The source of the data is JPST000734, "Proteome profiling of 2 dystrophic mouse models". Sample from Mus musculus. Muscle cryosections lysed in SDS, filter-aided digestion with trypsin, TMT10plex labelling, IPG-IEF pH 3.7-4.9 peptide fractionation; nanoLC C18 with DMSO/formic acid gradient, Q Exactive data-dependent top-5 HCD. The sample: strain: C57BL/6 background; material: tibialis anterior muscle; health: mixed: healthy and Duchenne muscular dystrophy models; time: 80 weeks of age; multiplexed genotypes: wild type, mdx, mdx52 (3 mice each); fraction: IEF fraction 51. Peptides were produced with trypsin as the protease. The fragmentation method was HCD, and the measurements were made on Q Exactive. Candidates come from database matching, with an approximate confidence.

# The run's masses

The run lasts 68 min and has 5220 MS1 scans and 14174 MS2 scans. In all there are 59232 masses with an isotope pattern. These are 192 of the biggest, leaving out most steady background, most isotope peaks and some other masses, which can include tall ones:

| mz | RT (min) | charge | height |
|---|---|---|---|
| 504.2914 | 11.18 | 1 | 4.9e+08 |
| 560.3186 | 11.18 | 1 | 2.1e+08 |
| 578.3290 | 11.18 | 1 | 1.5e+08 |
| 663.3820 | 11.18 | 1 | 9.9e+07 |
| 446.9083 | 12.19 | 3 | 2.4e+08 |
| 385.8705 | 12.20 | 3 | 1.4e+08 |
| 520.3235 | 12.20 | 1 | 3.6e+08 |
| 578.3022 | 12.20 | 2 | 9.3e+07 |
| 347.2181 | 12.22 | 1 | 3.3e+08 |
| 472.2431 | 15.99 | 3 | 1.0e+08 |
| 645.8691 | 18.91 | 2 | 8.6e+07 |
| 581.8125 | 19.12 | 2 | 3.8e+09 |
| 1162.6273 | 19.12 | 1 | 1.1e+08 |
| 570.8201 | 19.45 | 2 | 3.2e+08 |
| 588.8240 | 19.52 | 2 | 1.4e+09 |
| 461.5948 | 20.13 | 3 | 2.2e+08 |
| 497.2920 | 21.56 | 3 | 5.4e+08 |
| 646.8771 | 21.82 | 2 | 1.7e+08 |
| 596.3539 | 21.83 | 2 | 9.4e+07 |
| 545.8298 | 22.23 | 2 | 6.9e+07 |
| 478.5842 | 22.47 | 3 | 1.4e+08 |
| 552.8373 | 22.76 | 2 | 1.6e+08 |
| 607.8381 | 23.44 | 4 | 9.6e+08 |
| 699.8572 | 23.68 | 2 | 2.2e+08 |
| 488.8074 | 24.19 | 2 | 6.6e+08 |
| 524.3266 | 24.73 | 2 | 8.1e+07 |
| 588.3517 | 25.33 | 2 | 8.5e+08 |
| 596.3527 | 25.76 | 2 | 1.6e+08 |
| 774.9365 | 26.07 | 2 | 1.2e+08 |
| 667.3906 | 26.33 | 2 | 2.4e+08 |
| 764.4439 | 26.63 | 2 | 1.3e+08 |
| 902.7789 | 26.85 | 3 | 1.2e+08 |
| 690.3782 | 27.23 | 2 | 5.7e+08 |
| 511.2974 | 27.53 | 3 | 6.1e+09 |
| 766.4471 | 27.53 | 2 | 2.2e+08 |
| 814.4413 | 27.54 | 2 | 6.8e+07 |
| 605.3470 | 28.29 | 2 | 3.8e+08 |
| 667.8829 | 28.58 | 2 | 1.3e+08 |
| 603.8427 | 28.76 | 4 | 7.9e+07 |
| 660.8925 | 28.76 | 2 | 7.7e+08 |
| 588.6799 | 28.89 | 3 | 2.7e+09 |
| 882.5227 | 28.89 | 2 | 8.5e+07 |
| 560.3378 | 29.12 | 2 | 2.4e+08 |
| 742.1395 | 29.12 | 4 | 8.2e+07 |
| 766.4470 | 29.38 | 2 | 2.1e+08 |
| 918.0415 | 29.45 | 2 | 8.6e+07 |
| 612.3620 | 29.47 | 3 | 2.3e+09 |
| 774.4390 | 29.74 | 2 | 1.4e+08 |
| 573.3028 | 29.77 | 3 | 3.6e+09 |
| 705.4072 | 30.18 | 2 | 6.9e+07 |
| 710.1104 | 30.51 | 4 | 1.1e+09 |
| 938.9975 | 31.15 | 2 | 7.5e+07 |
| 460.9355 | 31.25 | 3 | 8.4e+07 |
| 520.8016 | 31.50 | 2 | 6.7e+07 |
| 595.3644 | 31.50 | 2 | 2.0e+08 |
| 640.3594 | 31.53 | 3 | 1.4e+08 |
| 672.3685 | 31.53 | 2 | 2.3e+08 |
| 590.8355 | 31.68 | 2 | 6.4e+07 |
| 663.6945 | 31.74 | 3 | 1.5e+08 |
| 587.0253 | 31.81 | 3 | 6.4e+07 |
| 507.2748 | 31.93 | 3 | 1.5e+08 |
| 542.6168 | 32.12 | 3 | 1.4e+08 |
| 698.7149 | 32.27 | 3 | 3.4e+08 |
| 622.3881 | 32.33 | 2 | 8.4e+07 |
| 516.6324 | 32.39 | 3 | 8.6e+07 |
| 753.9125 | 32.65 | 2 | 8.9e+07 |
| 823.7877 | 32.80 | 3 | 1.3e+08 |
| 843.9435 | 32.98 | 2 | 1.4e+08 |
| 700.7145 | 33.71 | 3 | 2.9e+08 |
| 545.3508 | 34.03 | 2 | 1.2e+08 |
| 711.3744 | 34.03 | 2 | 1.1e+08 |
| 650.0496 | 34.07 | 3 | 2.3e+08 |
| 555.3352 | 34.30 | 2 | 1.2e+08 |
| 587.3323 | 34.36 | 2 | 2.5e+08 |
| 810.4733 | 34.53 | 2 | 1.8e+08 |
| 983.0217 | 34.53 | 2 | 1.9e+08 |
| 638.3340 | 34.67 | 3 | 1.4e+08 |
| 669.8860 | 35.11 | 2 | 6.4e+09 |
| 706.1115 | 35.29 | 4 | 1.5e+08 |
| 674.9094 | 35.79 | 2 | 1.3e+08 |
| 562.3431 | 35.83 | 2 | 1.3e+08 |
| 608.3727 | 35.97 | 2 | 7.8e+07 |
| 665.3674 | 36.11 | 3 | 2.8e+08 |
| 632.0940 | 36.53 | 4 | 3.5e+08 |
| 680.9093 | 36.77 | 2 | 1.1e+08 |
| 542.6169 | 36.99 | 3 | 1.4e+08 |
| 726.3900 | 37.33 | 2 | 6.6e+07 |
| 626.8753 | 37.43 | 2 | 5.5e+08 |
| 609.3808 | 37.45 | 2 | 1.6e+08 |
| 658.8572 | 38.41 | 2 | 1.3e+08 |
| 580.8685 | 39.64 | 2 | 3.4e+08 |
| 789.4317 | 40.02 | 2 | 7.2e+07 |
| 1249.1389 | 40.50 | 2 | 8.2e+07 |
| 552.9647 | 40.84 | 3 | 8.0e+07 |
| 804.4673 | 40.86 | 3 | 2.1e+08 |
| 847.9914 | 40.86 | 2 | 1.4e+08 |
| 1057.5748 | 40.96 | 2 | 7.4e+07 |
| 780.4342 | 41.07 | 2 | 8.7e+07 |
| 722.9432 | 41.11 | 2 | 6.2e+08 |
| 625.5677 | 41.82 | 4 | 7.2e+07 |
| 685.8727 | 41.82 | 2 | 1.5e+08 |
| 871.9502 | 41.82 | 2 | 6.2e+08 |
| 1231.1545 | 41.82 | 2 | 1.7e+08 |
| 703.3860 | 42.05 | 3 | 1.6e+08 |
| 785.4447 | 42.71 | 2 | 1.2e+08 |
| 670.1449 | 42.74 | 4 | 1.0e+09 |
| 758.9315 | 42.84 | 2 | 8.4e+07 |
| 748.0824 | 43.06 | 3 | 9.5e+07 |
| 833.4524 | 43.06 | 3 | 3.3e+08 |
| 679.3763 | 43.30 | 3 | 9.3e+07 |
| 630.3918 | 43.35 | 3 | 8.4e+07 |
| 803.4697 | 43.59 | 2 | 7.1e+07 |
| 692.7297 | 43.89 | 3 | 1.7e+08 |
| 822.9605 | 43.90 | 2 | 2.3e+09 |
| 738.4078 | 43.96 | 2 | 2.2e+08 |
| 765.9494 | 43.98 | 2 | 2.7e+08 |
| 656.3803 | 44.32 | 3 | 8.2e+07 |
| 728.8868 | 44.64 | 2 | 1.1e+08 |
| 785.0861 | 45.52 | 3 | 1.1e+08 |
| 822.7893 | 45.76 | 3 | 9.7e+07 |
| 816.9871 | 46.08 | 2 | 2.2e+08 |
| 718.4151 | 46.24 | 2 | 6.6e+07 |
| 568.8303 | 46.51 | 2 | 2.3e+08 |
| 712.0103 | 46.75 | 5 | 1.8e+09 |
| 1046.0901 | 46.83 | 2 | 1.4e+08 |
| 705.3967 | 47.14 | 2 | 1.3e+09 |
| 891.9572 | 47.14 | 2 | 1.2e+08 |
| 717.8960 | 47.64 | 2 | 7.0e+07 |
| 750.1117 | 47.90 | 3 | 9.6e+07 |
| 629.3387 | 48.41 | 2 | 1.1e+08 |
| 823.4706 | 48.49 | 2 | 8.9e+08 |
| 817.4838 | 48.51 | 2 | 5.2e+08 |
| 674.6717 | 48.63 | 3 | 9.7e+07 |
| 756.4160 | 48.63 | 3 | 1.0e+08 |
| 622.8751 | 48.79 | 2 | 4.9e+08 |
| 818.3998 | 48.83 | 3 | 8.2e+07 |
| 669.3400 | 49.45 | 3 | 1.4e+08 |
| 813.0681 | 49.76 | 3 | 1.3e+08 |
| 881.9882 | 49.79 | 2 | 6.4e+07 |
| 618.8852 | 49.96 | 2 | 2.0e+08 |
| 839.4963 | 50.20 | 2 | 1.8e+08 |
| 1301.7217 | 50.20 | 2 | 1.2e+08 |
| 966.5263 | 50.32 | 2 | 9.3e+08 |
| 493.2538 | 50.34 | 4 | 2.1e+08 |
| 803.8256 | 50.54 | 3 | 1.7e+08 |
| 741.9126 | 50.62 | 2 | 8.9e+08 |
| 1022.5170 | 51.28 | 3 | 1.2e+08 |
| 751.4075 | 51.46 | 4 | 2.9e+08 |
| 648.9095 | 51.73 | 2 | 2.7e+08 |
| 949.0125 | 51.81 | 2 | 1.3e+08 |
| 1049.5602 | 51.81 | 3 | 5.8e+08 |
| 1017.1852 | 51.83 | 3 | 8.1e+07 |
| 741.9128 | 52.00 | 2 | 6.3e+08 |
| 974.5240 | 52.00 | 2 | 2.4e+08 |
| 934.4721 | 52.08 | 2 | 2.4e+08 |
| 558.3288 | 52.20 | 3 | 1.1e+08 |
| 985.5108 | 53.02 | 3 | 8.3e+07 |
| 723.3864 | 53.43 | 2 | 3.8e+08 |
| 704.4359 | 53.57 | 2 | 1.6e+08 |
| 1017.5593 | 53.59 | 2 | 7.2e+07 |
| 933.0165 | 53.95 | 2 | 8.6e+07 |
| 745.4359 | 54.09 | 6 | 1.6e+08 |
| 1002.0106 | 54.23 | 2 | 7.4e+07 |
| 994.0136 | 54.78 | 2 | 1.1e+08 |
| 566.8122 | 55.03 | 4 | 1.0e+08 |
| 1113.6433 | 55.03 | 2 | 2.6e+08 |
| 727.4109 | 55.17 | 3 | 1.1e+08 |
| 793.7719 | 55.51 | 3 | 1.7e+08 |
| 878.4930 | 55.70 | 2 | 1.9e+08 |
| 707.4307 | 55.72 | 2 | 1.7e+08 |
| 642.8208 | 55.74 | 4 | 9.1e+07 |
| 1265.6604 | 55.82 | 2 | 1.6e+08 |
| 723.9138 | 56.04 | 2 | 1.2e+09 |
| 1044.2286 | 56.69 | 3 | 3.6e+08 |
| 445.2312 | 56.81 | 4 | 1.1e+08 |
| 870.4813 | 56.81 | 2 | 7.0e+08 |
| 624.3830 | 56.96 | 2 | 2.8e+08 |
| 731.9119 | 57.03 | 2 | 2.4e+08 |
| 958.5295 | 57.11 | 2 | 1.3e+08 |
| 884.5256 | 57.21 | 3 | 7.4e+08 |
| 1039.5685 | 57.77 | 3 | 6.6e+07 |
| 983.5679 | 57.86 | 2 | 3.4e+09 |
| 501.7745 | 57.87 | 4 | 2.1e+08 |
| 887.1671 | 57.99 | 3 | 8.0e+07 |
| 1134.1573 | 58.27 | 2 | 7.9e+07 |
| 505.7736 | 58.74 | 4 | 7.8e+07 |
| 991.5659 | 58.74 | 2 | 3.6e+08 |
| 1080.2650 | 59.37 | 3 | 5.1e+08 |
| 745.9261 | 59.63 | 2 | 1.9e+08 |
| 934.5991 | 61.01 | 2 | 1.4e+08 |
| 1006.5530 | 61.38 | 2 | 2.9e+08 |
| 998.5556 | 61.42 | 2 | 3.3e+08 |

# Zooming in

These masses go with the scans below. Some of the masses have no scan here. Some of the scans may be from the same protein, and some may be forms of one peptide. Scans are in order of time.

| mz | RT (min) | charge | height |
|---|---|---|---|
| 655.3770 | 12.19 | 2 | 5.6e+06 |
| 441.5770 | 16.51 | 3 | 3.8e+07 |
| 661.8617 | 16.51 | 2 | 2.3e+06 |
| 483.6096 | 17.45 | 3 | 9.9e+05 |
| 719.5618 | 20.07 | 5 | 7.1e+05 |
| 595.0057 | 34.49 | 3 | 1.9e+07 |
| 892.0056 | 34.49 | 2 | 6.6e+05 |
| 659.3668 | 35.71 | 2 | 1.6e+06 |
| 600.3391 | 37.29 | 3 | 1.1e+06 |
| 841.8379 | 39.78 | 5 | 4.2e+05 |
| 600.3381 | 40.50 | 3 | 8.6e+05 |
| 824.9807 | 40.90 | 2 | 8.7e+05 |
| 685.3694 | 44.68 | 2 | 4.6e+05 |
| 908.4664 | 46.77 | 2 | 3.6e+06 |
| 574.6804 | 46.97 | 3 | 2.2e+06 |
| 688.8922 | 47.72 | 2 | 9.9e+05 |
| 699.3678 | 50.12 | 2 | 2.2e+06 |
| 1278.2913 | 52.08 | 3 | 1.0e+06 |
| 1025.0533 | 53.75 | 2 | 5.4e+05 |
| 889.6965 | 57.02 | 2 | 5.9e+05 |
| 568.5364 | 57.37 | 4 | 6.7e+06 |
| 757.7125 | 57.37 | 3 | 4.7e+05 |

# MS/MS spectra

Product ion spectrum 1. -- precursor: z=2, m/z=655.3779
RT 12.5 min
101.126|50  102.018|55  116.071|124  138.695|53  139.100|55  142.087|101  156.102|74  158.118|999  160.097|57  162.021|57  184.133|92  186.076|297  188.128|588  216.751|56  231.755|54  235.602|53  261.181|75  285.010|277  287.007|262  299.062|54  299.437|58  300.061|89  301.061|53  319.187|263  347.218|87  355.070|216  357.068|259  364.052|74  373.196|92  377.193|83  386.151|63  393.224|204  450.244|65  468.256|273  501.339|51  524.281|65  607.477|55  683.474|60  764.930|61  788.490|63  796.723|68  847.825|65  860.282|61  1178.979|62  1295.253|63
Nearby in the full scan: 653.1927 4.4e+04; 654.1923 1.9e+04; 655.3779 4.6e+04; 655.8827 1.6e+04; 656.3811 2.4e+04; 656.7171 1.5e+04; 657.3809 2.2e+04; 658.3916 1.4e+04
Leading candidate: unidentified

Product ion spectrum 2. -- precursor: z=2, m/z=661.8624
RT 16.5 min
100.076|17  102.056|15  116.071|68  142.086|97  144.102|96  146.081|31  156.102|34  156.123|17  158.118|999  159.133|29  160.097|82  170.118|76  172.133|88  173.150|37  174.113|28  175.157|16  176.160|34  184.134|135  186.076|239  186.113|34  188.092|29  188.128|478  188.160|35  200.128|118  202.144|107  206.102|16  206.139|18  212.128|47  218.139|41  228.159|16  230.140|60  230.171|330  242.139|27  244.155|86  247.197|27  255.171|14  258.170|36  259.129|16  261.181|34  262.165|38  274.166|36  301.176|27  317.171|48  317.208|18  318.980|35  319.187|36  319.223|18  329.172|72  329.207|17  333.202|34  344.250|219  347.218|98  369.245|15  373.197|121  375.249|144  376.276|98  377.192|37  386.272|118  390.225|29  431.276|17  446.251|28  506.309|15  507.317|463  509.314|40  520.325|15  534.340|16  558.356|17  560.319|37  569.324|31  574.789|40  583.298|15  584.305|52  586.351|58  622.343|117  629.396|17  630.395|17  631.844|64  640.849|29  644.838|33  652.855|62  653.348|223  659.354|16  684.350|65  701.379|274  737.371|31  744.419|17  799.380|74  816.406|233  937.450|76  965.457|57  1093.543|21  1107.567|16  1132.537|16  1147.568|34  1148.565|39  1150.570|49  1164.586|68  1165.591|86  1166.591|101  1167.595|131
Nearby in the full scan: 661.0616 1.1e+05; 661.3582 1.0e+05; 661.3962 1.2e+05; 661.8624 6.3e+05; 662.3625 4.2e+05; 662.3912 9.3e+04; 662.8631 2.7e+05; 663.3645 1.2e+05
Leading candidate: (+229.16)-RAEDDMK(+229.16)
Confidence: 90%
Close rivals: none in contention
Fragment assignments:
m/z 376.276: y1
m/z 507.317: y2
m/z 622.343: y3
m/z 737.371: y4
m/z 937.450: y6
m/z 386.272: b1
m/z 586.351: b3
m/z 701.379: b4
m/z 816.406: b5
m/z 569.324: b3-NH3
m/z 684.350: b4-NH3
m/z 799.380: b5-NH3
m/z 558.356: a3
m/z 652.855: parent-H2O++
m/z 653.348: parent-NH3++
m/z 102.056: E immonium
m/z 230.171: whole tag

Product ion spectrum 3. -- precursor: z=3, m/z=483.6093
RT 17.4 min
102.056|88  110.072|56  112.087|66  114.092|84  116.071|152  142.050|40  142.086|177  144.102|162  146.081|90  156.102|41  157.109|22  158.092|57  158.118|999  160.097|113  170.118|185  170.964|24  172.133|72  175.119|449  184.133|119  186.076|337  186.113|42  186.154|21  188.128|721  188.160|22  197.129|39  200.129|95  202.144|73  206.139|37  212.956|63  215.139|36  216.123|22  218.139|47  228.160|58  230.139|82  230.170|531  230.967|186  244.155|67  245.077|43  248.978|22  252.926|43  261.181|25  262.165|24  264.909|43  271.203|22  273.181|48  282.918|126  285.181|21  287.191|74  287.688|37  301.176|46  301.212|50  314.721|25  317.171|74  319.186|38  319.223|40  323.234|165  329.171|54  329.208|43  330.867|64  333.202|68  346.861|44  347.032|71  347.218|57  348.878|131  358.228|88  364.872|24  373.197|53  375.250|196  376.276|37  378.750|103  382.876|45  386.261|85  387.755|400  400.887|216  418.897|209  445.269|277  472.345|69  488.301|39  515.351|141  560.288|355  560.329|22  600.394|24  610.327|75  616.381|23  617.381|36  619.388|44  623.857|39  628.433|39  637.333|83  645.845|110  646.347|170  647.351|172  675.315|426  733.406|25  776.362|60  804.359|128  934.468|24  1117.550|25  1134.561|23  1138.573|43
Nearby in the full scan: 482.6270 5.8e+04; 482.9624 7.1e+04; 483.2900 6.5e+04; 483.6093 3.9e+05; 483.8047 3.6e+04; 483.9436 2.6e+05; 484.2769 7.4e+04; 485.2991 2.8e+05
Leading candidate: (+229.16)-GASDDEIK(+229.16)R
Confidence: 99%
Close rivals: none in contention
Fragment assignments:
m/z 175.119: y1
m/z 323.234: y3++
m/z 387.755: y4++
m/z 287.191: b1
m/z 358.228: b2
m/z 560.288: b4
m/z 675.315: b5
m/z 804.359: b6
m/z 157.109: y1-H2O
m/z 158.092: y1-NH3
m/z 515.351: y2-NH3
m/z 628.433: y3-NH3
m/z 314.721: y3-NH3++
m/z 378.750: y4-H2O++
m/z 776.362: a6
m/z 600.394: int. EIK(+229.16)
m/z 102.056: E immonium
m/z 112.087: R-NH3 immonium
m/z 230.170: whole tag

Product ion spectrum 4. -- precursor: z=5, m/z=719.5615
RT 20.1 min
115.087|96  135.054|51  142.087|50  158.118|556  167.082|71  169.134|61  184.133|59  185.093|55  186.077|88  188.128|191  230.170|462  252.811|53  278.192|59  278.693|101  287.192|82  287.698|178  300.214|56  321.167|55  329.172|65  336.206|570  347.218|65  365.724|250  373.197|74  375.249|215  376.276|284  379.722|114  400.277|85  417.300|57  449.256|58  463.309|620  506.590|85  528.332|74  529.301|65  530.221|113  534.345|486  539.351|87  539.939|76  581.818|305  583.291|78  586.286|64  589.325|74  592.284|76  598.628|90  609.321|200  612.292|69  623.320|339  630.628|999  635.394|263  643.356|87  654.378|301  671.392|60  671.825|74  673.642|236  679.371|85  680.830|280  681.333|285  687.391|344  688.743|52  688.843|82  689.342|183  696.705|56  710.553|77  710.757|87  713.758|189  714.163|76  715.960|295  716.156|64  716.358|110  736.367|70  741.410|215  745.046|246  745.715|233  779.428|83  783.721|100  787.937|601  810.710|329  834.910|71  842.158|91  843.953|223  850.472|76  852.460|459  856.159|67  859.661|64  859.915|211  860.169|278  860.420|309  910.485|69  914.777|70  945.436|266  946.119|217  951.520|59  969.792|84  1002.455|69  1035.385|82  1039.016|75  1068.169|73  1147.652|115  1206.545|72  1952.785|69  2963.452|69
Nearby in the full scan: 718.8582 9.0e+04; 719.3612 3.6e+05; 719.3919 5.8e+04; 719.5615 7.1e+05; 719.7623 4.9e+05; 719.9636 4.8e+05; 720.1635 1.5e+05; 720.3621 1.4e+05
Leading candidate: (+229.16)-GLRDSPSSSEDREEDEPSSRPVTSQTASK(+229.16) selected as M+1
Confidence: 99%
Close rivals: none in contention
Fragment assignments:
m/z 376.276: y1
m/z 463.309: y2
m/z 534.345: y3
m/z 635.394: y4
m/z 1147.652: y9
m/z 787.937: y13++
m/z 852.460: y14++
m/z 1039.016: y17++
m/z 745.046: y18+++
m/z 287.192: b1
m/z 400.277: b2
m/z 278.693: b3++
m/z 336.206: b4++
m/z 379.722: b5++
m/z 623.320: b10++
m/z 680.830: b11++
m/z 592.284: b14+++
m/z 945.436: b15++
m/z 630.628: b15+++
m/z 673.642: b16+++
m/z 779.428: y13-NH3++
m/z 843.953: y14-NH3++
m/z 539.351: b3-NH3
m/z 654.378: b4-NH3
m/z 741.410: b5-NH3
m/z 671.825: b11-H2O++
m/z 715.960: parent-NH3^5
m/z 167.082: int. SP-H2O
m/z 185.093: int. SP
m/z 530.221: int. EDRE
m/z 230.170: whole tag
m/z 681.333: b11++ 13C
m/z 716.156: parent-NH3^5 13C
m/z 716.358: parent-NH3^5 13C2

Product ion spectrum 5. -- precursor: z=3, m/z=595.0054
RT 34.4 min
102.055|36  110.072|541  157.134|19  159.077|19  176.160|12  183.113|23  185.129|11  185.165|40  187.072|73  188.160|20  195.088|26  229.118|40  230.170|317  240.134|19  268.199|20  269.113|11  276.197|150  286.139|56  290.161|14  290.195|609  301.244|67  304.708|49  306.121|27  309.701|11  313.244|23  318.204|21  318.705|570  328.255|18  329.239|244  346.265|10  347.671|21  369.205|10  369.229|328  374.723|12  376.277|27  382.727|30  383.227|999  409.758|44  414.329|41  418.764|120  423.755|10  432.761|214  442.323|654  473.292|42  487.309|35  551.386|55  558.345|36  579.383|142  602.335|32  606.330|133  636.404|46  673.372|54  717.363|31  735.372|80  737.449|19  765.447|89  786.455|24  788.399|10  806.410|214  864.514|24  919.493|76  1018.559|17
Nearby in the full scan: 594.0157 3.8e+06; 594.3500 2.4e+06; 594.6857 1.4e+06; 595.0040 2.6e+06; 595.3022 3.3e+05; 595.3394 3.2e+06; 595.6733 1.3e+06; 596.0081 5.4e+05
Leading candidate: (+229.16)-VLHGEVIAEK(+229.16)DD
Confidence: 99%
Close rivals: none in contention
Fragment assignments:
m/z 606.330: y3
m/z 735.372: y4
m/z 806.410: y5
m/z 919.493: y6
m/z 1018.559: y7
m/z 329.239: b1
m/z 442.323: b2
m/z 579.383: b3
m/z 290.195: b3++
m/z 636.404: b4
m/z 318.705: b4++
m/z 765.447: b5
m/z 383.227: b5++
m/z 864.514: b6
m/z 432.761: b6++
m/z 717.363: y4-H2O
m/z 788.399: y5-H2O
m/z 309.701: b4-H2O++
m/z 423.755: b6-H2O++
m/z 301.244: a1
m/z 414.329: a2
m/z 551.386: a3
m/z 737.449: a5
m/z 157.134: int. IA-CO
m/z 159.077: int. GE-CO
m/z 185.129: int. IA
m/z 187.072: int. GE
m/z 195.088: int. HG
m/z 229.118: int. EV
m/z 286.139: int. GEV
m/z 473.292: int. K(+229.16)D
m/z 487.309: int. EK(+229.16)
m/z 558.345: int. AEK(+229.16)
m/z 602.335: int. EK(+229.16)D
m/z 673.372: int. AEK(+229.16)D
m/z 102.055: E immonium
m/z 110.072: H immonium
m/z 230.170: whole tag

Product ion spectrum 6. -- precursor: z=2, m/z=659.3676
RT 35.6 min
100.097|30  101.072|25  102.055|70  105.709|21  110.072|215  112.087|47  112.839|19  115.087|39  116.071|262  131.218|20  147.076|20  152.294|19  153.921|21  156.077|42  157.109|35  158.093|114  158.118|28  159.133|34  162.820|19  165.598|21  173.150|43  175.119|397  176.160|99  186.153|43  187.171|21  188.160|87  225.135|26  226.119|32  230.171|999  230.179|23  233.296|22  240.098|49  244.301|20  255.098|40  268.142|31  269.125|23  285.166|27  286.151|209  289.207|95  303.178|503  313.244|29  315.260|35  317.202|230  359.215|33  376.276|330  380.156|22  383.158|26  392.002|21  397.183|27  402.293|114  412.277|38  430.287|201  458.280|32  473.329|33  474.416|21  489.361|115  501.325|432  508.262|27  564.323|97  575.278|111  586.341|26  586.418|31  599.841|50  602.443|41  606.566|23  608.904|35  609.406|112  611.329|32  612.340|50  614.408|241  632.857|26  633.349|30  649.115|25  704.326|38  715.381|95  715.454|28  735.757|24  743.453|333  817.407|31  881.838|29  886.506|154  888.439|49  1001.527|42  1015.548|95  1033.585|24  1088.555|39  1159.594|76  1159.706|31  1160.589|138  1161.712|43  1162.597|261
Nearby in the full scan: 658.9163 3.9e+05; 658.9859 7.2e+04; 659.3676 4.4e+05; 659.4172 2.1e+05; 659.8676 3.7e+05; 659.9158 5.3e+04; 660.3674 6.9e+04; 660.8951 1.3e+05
Leading candidate: (+229.16)-SLALEE(+14.02)EQR
Confidence: 85%
Close rivals: none in contention
Fragment assignments:
m/z 175.119: y1
m/z 303.178: y2
m/z 575.278: y4
m/z 704.326: y5
m/z 817.407: y6
m/z 888.439: y7
m/z 1001.527: y8
m/z 317.202: b1
m/z 430.287: b2
m/z 501.325: b3
m/z 614.408: b4
m/z 743.453: b5
m/z 886.506: b6
m/z 1015.548: b7
m/z 157.109: y1-H2O
m/z 158.093: y1-NH3
m/z 285.166: y2-H2O
m/z 286.151: y2-NH3
m/z 412.277: b2-H2O
m/z 289.207: a1
m/z 402.293: a2
m/z 473.329: a3
m/z 715.454: a5
m/z 101.072: Q immonium
m/z 102.055: E immonium
m/z 112.087: R-NH3 immonium
m/z 230.171: whole tag

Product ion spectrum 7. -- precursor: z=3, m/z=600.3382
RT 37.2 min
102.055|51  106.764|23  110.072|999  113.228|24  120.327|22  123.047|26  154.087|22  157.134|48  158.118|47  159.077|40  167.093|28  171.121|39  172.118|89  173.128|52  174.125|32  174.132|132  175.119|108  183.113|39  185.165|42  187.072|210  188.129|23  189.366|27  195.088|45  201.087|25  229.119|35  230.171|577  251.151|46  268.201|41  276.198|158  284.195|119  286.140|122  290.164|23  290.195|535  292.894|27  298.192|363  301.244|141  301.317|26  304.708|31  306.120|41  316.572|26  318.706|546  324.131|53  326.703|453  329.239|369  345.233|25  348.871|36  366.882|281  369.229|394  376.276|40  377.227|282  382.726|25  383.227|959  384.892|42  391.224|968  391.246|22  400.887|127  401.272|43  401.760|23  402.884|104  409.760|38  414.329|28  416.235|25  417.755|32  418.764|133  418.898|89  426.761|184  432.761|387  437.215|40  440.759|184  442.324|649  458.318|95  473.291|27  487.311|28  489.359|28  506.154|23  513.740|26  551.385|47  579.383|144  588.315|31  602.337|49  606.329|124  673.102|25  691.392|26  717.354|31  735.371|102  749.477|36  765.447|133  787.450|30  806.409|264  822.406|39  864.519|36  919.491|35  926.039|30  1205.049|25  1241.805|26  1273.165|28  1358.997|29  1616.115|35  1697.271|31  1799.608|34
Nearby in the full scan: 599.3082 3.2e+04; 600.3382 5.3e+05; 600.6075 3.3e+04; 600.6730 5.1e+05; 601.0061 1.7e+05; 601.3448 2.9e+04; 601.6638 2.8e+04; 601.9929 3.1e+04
Leading candidate: no confident match

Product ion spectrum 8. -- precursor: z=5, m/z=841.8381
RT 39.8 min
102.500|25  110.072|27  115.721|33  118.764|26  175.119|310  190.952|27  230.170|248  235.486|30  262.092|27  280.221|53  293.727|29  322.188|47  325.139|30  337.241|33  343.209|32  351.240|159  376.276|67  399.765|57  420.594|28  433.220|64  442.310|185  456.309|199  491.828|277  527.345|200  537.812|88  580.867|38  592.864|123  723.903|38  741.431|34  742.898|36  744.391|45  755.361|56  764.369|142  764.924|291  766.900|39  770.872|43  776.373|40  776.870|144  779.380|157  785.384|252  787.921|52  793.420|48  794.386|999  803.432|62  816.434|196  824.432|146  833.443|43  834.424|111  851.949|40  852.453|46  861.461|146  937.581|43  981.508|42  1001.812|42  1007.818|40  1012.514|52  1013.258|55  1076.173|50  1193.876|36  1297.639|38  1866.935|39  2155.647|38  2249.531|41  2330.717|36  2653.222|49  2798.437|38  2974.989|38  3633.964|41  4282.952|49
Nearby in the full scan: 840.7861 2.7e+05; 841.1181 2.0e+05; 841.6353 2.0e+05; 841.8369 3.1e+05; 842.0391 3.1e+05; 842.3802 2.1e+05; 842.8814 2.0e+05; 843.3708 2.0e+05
Leading candidate: (+229.16)-K(+229.16)NPLAAMMEEEPESARPEEGK(+229.16)SQDGNNAEK(+229.16) selected as M+2
Confidence: 90%
Close rivals: none in contention
Fragment assignments:
m/z 376.276: y1
m/z 861.461: y6
m/z 803.432: y11++
m/z 834.424: y19+++
m/z 351.240: b2++
m/z 399.765: b3++
m/z 456.309: b4++
m/z 491.828: b5++
m/z 527.345: b6++
m/z 592.864: b7++
m/z 851.949: b11++
m/z 230.170: whole tag
m/z 852.453: b11++ 13C

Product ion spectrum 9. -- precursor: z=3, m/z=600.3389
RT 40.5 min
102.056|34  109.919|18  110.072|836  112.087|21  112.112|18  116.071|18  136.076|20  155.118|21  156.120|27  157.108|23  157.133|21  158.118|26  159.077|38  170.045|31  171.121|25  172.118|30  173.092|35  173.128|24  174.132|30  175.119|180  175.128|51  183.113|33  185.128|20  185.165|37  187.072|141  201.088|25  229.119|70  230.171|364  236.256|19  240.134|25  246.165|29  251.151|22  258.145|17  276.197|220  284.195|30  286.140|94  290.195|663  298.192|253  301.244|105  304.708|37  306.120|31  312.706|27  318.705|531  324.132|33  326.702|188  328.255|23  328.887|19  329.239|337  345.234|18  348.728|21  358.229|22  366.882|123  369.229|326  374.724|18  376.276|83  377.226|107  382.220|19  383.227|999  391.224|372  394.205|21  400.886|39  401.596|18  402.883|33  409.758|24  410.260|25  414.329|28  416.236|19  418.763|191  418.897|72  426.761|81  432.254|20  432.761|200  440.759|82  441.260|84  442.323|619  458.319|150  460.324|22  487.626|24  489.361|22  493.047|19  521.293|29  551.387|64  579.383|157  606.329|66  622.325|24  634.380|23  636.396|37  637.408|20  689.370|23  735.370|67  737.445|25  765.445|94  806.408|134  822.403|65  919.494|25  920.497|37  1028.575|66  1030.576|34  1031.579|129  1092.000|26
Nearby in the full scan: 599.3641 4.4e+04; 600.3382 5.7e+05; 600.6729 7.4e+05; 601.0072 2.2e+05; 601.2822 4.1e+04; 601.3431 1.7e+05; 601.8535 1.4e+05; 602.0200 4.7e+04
Leading candidate: none found

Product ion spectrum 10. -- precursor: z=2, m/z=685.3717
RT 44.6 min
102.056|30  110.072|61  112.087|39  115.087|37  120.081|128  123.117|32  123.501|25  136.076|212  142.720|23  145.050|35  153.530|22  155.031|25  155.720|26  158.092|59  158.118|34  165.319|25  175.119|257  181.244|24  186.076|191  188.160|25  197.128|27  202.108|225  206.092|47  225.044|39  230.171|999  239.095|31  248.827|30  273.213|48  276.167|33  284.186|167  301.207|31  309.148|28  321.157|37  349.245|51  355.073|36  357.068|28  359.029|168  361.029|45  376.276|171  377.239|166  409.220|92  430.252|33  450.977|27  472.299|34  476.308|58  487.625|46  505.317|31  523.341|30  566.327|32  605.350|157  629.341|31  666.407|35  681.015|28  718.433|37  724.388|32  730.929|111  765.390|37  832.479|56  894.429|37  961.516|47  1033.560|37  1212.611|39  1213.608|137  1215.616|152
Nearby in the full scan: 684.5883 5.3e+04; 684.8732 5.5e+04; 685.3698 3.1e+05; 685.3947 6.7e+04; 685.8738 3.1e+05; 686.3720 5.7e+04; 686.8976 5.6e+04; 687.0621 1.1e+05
Leading candidate: (+229.16)-FVELNEAYR
Confidence: 99%
Close rivals: none in contention
Fragment assignments:
m/z 175.119: y1
m/z 409.220: y3
m/z 765.390: y6
m/z 894.429: y7
m/z 377.239: b1
m/z 476.308: b2
m/z 605.350: b3
m/z 718.433: b4
m/z 832.479: b5
m/z 961.516: b6
m/z 158.092: y1-NH3
m/z 321.157: y2-NH3
m/z 349.245: a1
m/z 102.056: E immonium
m/z 112.087: R-NH3 immonium
m/z 120.081: F immonium
m/z 136.076: Y immonium
m/z 230.171: whole tag

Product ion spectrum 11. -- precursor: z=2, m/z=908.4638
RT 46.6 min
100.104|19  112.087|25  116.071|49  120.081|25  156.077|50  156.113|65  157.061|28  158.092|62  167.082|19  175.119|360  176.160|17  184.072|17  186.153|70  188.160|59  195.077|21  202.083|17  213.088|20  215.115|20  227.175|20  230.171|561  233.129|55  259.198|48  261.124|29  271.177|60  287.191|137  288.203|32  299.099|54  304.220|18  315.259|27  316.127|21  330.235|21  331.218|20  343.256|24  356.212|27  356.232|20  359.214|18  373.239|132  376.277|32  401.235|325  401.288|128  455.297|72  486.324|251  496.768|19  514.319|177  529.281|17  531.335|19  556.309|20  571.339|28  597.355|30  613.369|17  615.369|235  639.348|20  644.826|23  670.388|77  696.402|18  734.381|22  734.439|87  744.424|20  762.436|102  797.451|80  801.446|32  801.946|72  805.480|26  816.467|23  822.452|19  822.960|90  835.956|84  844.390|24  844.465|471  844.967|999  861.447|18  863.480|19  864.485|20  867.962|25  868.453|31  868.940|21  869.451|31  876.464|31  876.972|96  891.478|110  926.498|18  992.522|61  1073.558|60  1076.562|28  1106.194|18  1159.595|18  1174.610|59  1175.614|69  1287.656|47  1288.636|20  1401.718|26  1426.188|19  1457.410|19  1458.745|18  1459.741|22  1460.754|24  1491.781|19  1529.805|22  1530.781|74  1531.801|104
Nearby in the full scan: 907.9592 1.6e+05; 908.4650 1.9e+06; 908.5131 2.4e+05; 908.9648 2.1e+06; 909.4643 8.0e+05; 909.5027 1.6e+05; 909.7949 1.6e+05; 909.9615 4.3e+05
Leading candidate: (+229.16)-GNITFETM(+15.99)M(+15.99)EILR
Confidence: 99%
Close rivals: none in contention
Fragment assignments:
m/z 175.119: y1
m/z 288.203: y2
m/z 401.288: y3
m/z 287.191: b1
m/z 401.235: b2
m/z 514.319: b3
m/z 615.369: b4
m/z 762.436: b5
m/z 891.478: b6
m/z 992.522: b7
m/z 158.092: y1-NH3
m/z 271.177: y2-NH3
m/z 613.369: y5-CH4SO
m/z 861.447: y7-CH4SO
m/z 597.355: b4-H2O
m/z 744.424: b5-H2O
m/z 259.198: a1
m/z 373.239: a2
m/z 486.324: a3
m/z 734.439: a5
m/z 863.480: a6
m/z 876.464: parent-CH4SO++
m/z 112.087: R-NH3 immonium
m/z 120.081: F immonium
m/z 230.171: whole tag
m/z 864.485: a6 13C

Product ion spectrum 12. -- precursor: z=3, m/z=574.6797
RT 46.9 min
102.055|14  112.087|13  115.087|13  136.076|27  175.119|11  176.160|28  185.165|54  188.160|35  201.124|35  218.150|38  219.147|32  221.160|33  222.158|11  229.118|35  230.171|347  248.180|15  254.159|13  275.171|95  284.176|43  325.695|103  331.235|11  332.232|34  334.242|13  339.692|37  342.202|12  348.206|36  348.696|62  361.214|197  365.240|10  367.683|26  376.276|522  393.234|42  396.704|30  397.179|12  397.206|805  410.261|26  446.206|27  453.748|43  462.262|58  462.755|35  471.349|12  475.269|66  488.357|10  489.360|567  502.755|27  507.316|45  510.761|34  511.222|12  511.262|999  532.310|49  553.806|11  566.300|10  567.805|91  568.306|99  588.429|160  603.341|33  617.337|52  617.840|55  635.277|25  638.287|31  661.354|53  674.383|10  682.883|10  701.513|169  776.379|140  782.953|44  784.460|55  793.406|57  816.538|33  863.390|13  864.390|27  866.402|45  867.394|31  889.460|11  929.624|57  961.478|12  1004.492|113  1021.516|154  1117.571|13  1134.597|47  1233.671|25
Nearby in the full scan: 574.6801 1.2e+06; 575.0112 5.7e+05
Leading candidate: (+229.16)-YREDLDLVLK(+229.16)
Confidence: 99%
Close rivals: none in contention
Fragment assignments:
m/z 376.276: y1
m/z 489.360: y2
m/z 588.429: y3
m/z 701.513: y4
m/z 816.538: y5
m/z 929.624: y6
m/z 393.234: b1
m/z 275.171: b2++
m/z 339.692: b3++
m/z 793.406: b4
m/z 397.206: b4++
m/z 453.748: b5++
m/z 1021.516: b6
m/z 511.262: b6++
m/z 1134.597: b7
m/z 567.805: b7++
m/z 1233.671: b8
m/z 617.337: b8++
m/z 471.349: y2-H2O
m/z 532.310: b2-NH3
m/z 661.354: b3-NH3
m/z 776.379: b4-NH3
m/z 889.460: b5-NH3
m/z 1004.492: b6-NH3
m/z 1117.571: b7-NH3
m/z 365.240: a1
m/z 201.124: int. DL-CO
m/z 229.118: int. DL
m/z 342.202: int. LDL
m/z 102.055: E immonium
m/z 112.087: R-NH3 immonium
m/z 136.076: Y immonium
m/z 230.171: whole tag
m/z 568.306: b7++ 13C
m/z 617.840: b8++ 13C

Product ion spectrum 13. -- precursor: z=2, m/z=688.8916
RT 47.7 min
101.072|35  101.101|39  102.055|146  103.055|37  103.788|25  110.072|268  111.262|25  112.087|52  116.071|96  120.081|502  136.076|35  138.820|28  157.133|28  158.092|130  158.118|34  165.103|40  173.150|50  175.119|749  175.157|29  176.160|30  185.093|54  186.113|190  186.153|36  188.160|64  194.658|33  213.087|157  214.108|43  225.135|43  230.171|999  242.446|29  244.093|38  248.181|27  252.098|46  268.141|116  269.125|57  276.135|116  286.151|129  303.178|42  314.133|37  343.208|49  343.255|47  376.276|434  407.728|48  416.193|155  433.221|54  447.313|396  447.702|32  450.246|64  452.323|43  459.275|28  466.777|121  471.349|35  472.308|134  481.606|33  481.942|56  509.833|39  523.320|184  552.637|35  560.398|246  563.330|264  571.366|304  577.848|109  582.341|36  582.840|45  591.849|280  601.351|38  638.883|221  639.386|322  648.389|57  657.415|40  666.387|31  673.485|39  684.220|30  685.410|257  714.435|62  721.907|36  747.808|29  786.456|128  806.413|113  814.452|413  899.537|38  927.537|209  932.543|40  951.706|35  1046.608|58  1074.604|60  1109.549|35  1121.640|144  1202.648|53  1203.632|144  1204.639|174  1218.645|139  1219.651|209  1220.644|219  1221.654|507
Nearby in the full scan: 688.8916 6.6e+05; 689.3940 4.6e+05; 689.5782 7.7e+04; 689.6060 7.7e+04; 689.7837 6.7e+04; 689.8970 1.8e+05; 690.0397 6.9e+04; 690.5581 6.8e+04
Leading candidate: (+229.16)-LK(+100.02)NELFQR
Confidence: 90%
Close rivals: none in contention
Fragment assignments:
m/z 175.119: y1
m/z 303.178: y2
m/z 450.246: y3
m/z 563.330: y4
m/z 806.413: y6
m/z 343.255: b1
m/z 571.366: b2
m/z 685.410: b3
m/z 814.452: b4
m/z 407.728: b4++
m/z 927.537: b5
m/z 1074.604: b6
m/z 158.092: y1-NH3
m/z 286.151: y2-NH3
m/z 433.221: y3-NH3
m/z 657.415: a3
m/z 786.456: a4
m/z 899.537: a5
m/z 1046.608: a6
m/z 101.072: Q immonium
m/z 102.055: E immonium
m/z 112.087: R-NH3 immonium
m/z 120.081: F immonium
m/z 230.171: whole tag

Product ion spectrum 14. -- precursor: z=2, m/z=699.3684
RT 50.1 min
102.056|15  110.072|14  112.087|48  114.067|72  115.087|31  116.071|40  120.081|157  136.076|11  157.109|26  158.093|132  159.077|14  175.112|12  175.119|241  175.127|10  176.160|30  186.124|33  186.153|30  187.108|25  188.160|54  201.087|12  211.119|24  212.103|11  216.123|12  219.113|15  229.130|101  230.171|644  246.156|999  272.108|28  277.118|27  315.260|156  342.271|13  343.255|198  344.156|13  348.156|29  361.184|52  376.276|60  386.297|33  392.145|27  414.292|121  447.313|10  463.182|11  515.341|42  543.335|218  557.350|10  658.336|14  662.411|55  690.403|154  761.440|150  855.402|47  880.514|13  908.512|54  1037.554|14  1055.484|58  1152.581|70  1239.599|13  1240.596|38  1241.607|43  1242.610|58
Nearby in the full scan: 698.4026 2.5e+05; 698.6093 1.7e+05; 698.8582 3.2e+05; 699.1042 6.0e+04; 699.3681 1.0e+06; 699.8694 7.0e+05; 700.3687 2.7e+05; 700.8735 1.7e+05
Leading candidate: (+229.16)-IAEFAFEDAR
Confidence: 75%
Close rivals: none in contention
Fragment assignments:
m/z 175.119: y1
m/z 246.156: y2
m/z 361.184: y3
m/z 855.402: y7
m/z 1055.484: y9
m/z 343.255: b1
m/z 414.292: b2
m/z 543.335: b3
m/z 690.403: b4
m/z 761.440: b5
m/z 908.512: b6
m/z 1037.554: b7
m/z 1152.581: b8
m/z 157.109: y1-H2O
m/z 158.093: y1-NH3
m/z 229.130: y2-NH3
m/z 344.156: y3-NH3
m/z 315.260: a1
m/z 386.297: a2
m/z 515.341: a3
m/z 662.411: a4
m/z 880.514: a6
m/z 201.087: int. AE
m/z 219.113: int. FA
m/z 277.118: int. EF
m/z 348.156: int. AEF
m/z 392.145: int. FED
m/z 463.182: int. AFED
m/z 102.056: E immonium
m/z 112.087: R-NH3 immonium
m/z 120.081: F immonium
m/z 230.171: whole tag

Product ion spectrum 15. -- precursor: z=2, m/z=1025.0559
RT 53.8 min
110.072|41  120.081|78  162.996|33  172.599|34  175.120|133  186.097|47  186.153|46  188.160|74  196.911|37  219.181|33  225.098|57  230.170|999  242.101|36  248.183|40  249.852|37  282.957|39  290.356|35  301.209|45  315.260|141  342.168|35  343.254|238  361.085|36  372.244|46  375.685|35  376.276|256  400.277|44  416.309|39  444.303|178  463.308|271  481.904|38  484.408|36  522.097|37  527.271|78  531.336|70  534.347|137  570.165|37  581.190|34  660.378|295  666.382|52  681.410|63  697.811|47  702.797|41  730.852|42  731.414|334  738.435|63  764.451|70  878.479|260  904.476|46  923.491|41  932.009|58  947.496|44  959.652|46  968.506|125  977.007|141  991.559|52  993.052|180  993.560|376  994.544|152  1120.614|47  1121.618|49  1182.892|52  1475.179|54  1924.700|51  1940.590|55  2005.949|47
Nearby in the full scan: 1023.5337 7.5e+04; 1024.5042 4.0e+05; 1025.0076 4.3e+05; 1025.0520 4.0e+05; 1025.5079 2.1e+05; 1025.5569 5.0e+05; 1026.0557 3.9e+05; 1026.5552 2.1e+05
Leading candidate: (+229.16)-LTSEAFIETM(+15.99)FASK(+229.16)
Confidence: 99%
Close rivals: none in contention
Fragment assignments:
m/z 376.276: y1
m/z 463.308: y2
m/z 534.347: y3
m/z 681.410: y4
m/z 343.254: b1
m/z 444.303: b2
m/z 531.336: b3
m/z 660.378: b4
m/z 731.414: b5
m/z 878.479: b6
m/z 991.559: b7
m/z 1120.614: b8
m/z 764.451: y5-CH4SO
m/z 994.544: y7-CH4SO
m/z 315.260: a1
m/z 416.309: a2
m/z 993.052: parent-CH4SO++
m/z 120.081: F immonium
m/z 230.170: whole tag
m/z 993.560: parent-CH4SO++ 13C
m/z 1121.618: b8 13C

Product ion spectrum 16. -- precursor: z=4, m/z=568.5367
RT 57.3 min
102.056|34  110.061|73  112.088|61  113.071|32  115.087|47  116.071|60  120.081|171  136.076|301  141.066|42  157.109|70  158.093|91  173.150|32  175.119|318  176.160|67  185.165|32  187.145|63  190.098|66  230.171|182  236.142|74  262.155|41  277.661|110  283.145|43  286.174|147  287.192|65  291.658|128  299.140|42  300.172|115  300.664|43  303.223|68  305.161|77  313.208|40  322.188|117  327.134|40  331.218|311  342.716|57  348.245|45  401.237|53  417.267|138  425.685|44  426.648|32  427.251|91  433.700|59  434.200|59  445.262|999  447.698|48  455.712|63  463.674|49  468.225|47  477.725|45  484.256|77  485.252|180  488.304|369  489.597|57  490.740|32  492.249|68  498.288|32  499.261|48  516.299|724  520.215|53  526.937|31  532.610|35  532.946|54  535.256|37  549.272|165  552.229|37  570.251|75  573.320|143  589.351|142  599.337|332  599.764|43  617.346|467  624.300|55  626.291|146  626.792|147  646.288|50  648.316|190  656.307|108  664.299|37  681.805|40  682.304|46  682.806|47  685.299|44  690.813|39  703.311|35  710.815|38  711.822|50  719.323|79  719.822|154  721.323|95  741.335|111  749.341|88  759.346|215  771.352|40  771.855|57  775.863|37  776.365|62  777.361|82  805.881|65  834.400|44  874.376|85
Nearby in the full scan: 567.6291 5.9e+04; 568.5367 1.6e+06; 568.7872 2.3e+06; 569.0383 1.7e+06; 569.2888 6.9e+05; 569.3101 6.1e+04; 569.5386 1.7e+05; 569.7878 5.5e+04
Leading candidate: (+229.16)-TNATITELVIGNEYYFR, carrying a calcium ion in place of two protons (+37.947 Da) at an undetermined site
Confidence: 90%
Close rivals: none in contention
Fragment assignments:
m/z 175.119: y1
m/z 322.188: y2
m/z 485.252: y3
m/z 648.316: y4
m/z 599.764: y9++
m/z 656.307: y10++
m/z 771.352: y12++
m/z 331.218: b1
m/z 445.262: b2
m/z 516.299: b3
m/z 617.346: b4
m/z 157.109: y1-H2O
m/z 158.093: y1-NH3
m/z 305.161: y2-NH3
m/z 468.225: y3-NH3
m/z 711.822: y11-H2O++
m/z 427.251: b2-H2O
m/z 498.288: b3-H2O
m/z 599.337: b4-H2O
m/z 303.223: a1
m/z 417.267: a2
m/z 488.304: a3
m/z 589.351: a4
m/z 286.174: int. ATI
m/z 299.140: int. YY-CO
m/z 327.134: int. YY
m/z 102.056: E immonium
m/z 112.088: R-NH3 immonium
m/z 120.081: F immonium
m/z 136.076: Y immonium
m/z 230.171: whole tag
m/z 771.855: y12++ 13C

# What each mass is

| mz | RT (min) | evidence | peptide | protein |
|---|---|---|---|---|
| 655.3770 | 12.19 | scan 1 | no label | - |
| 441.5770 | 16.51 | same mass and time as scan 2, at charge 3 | (+229.16)-RAEDDMK(+229.16) | Tnnt3 |
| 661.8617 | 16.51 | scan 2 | (+229.16)-RAEDDMK(+229.16) | Tnnt3 |
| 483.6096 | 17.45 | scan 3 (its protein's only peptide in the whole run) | (+229.16)-GASDDEIK(+229.16)R | Dnajb1 (rests on one peptide) |
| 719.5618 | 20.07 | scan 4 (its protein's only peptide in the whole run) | (+229.16)-GLRDSPSSSEDREEDEPSSRPVTSQTASK(+229.16) selected as M+1 | Tor1aip1 (rests on one peptide) |
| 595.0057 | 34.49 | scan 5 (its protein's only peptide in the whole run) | (+229.16)-VLHGEVIAEK(+229.16)DD | Hacd1 (rests on one peptide) |
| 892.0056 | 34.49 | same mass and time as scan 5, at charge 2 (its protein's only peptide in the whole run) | (+229.16)-VLHGEVIAEK(+229.16)DD | Hacd1 (rests on one peptide) |
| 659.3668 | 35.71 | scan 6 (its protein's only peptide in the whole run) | (+229.16)-SLALEE(+14.02)EQR | Hhatl (rests on one peptide) |
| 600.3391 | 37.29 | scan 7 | no label | - |
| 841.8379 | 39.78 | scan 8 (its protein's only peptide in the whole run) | (+229.16)-K(+229.16)NPLAAMMEEEPESARPEEGK(+229.16)SQDGNNAEK(+229.16) selected as M+2 | Stac3 (rests on one peptide) |
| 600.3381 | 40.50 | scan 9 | no label | - |
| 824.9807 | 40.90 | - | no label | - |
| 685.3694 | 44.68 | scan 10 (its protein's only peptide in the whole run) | (+229.16)-FVELNEAYR | Dnajc4 (rests on one peptide) |
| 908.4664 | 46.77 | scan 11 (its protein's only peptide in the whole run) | (+229.16)-GNITFETM(+15.99)M(+15.99)EILR | Scrn3 (rests on one peptide) |
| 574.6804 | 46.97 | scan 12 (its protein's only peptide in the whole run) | (+229.16)-YREDLDLVLK(+229.16) | Abcc1 (rests on one peptide) |
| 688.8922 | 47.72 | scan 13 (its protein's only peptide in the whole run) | (+229.16)-LK(+100.02)NELFQR | Hadh (rests on one peptide) |
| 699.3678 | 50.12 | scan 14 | (+229.16)-IAEFAFEDAR (uncertain) | - |
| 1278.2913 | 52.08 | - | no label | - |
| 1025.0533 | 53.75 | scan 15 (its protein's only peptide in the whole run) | (+229.16)-LTSEAFIETM(+15.99)FASK(+229.16) | Xpnpep3 (rests on one peptide) |
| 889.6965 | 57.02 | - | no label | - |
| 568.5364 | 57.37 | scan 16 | (+229.16)-TNATITELVIGNEYYFR with a calcium ion in place of two protons (+37.947 Da) (unlocalised) | Mybpc1 |
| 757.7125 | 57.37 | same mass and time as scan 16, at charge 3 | (+229.16)-TNATITELVIGNEYYFR with a calcium ion in place of two protons (+37.947 Da); the site is not settled | Mybpc1 |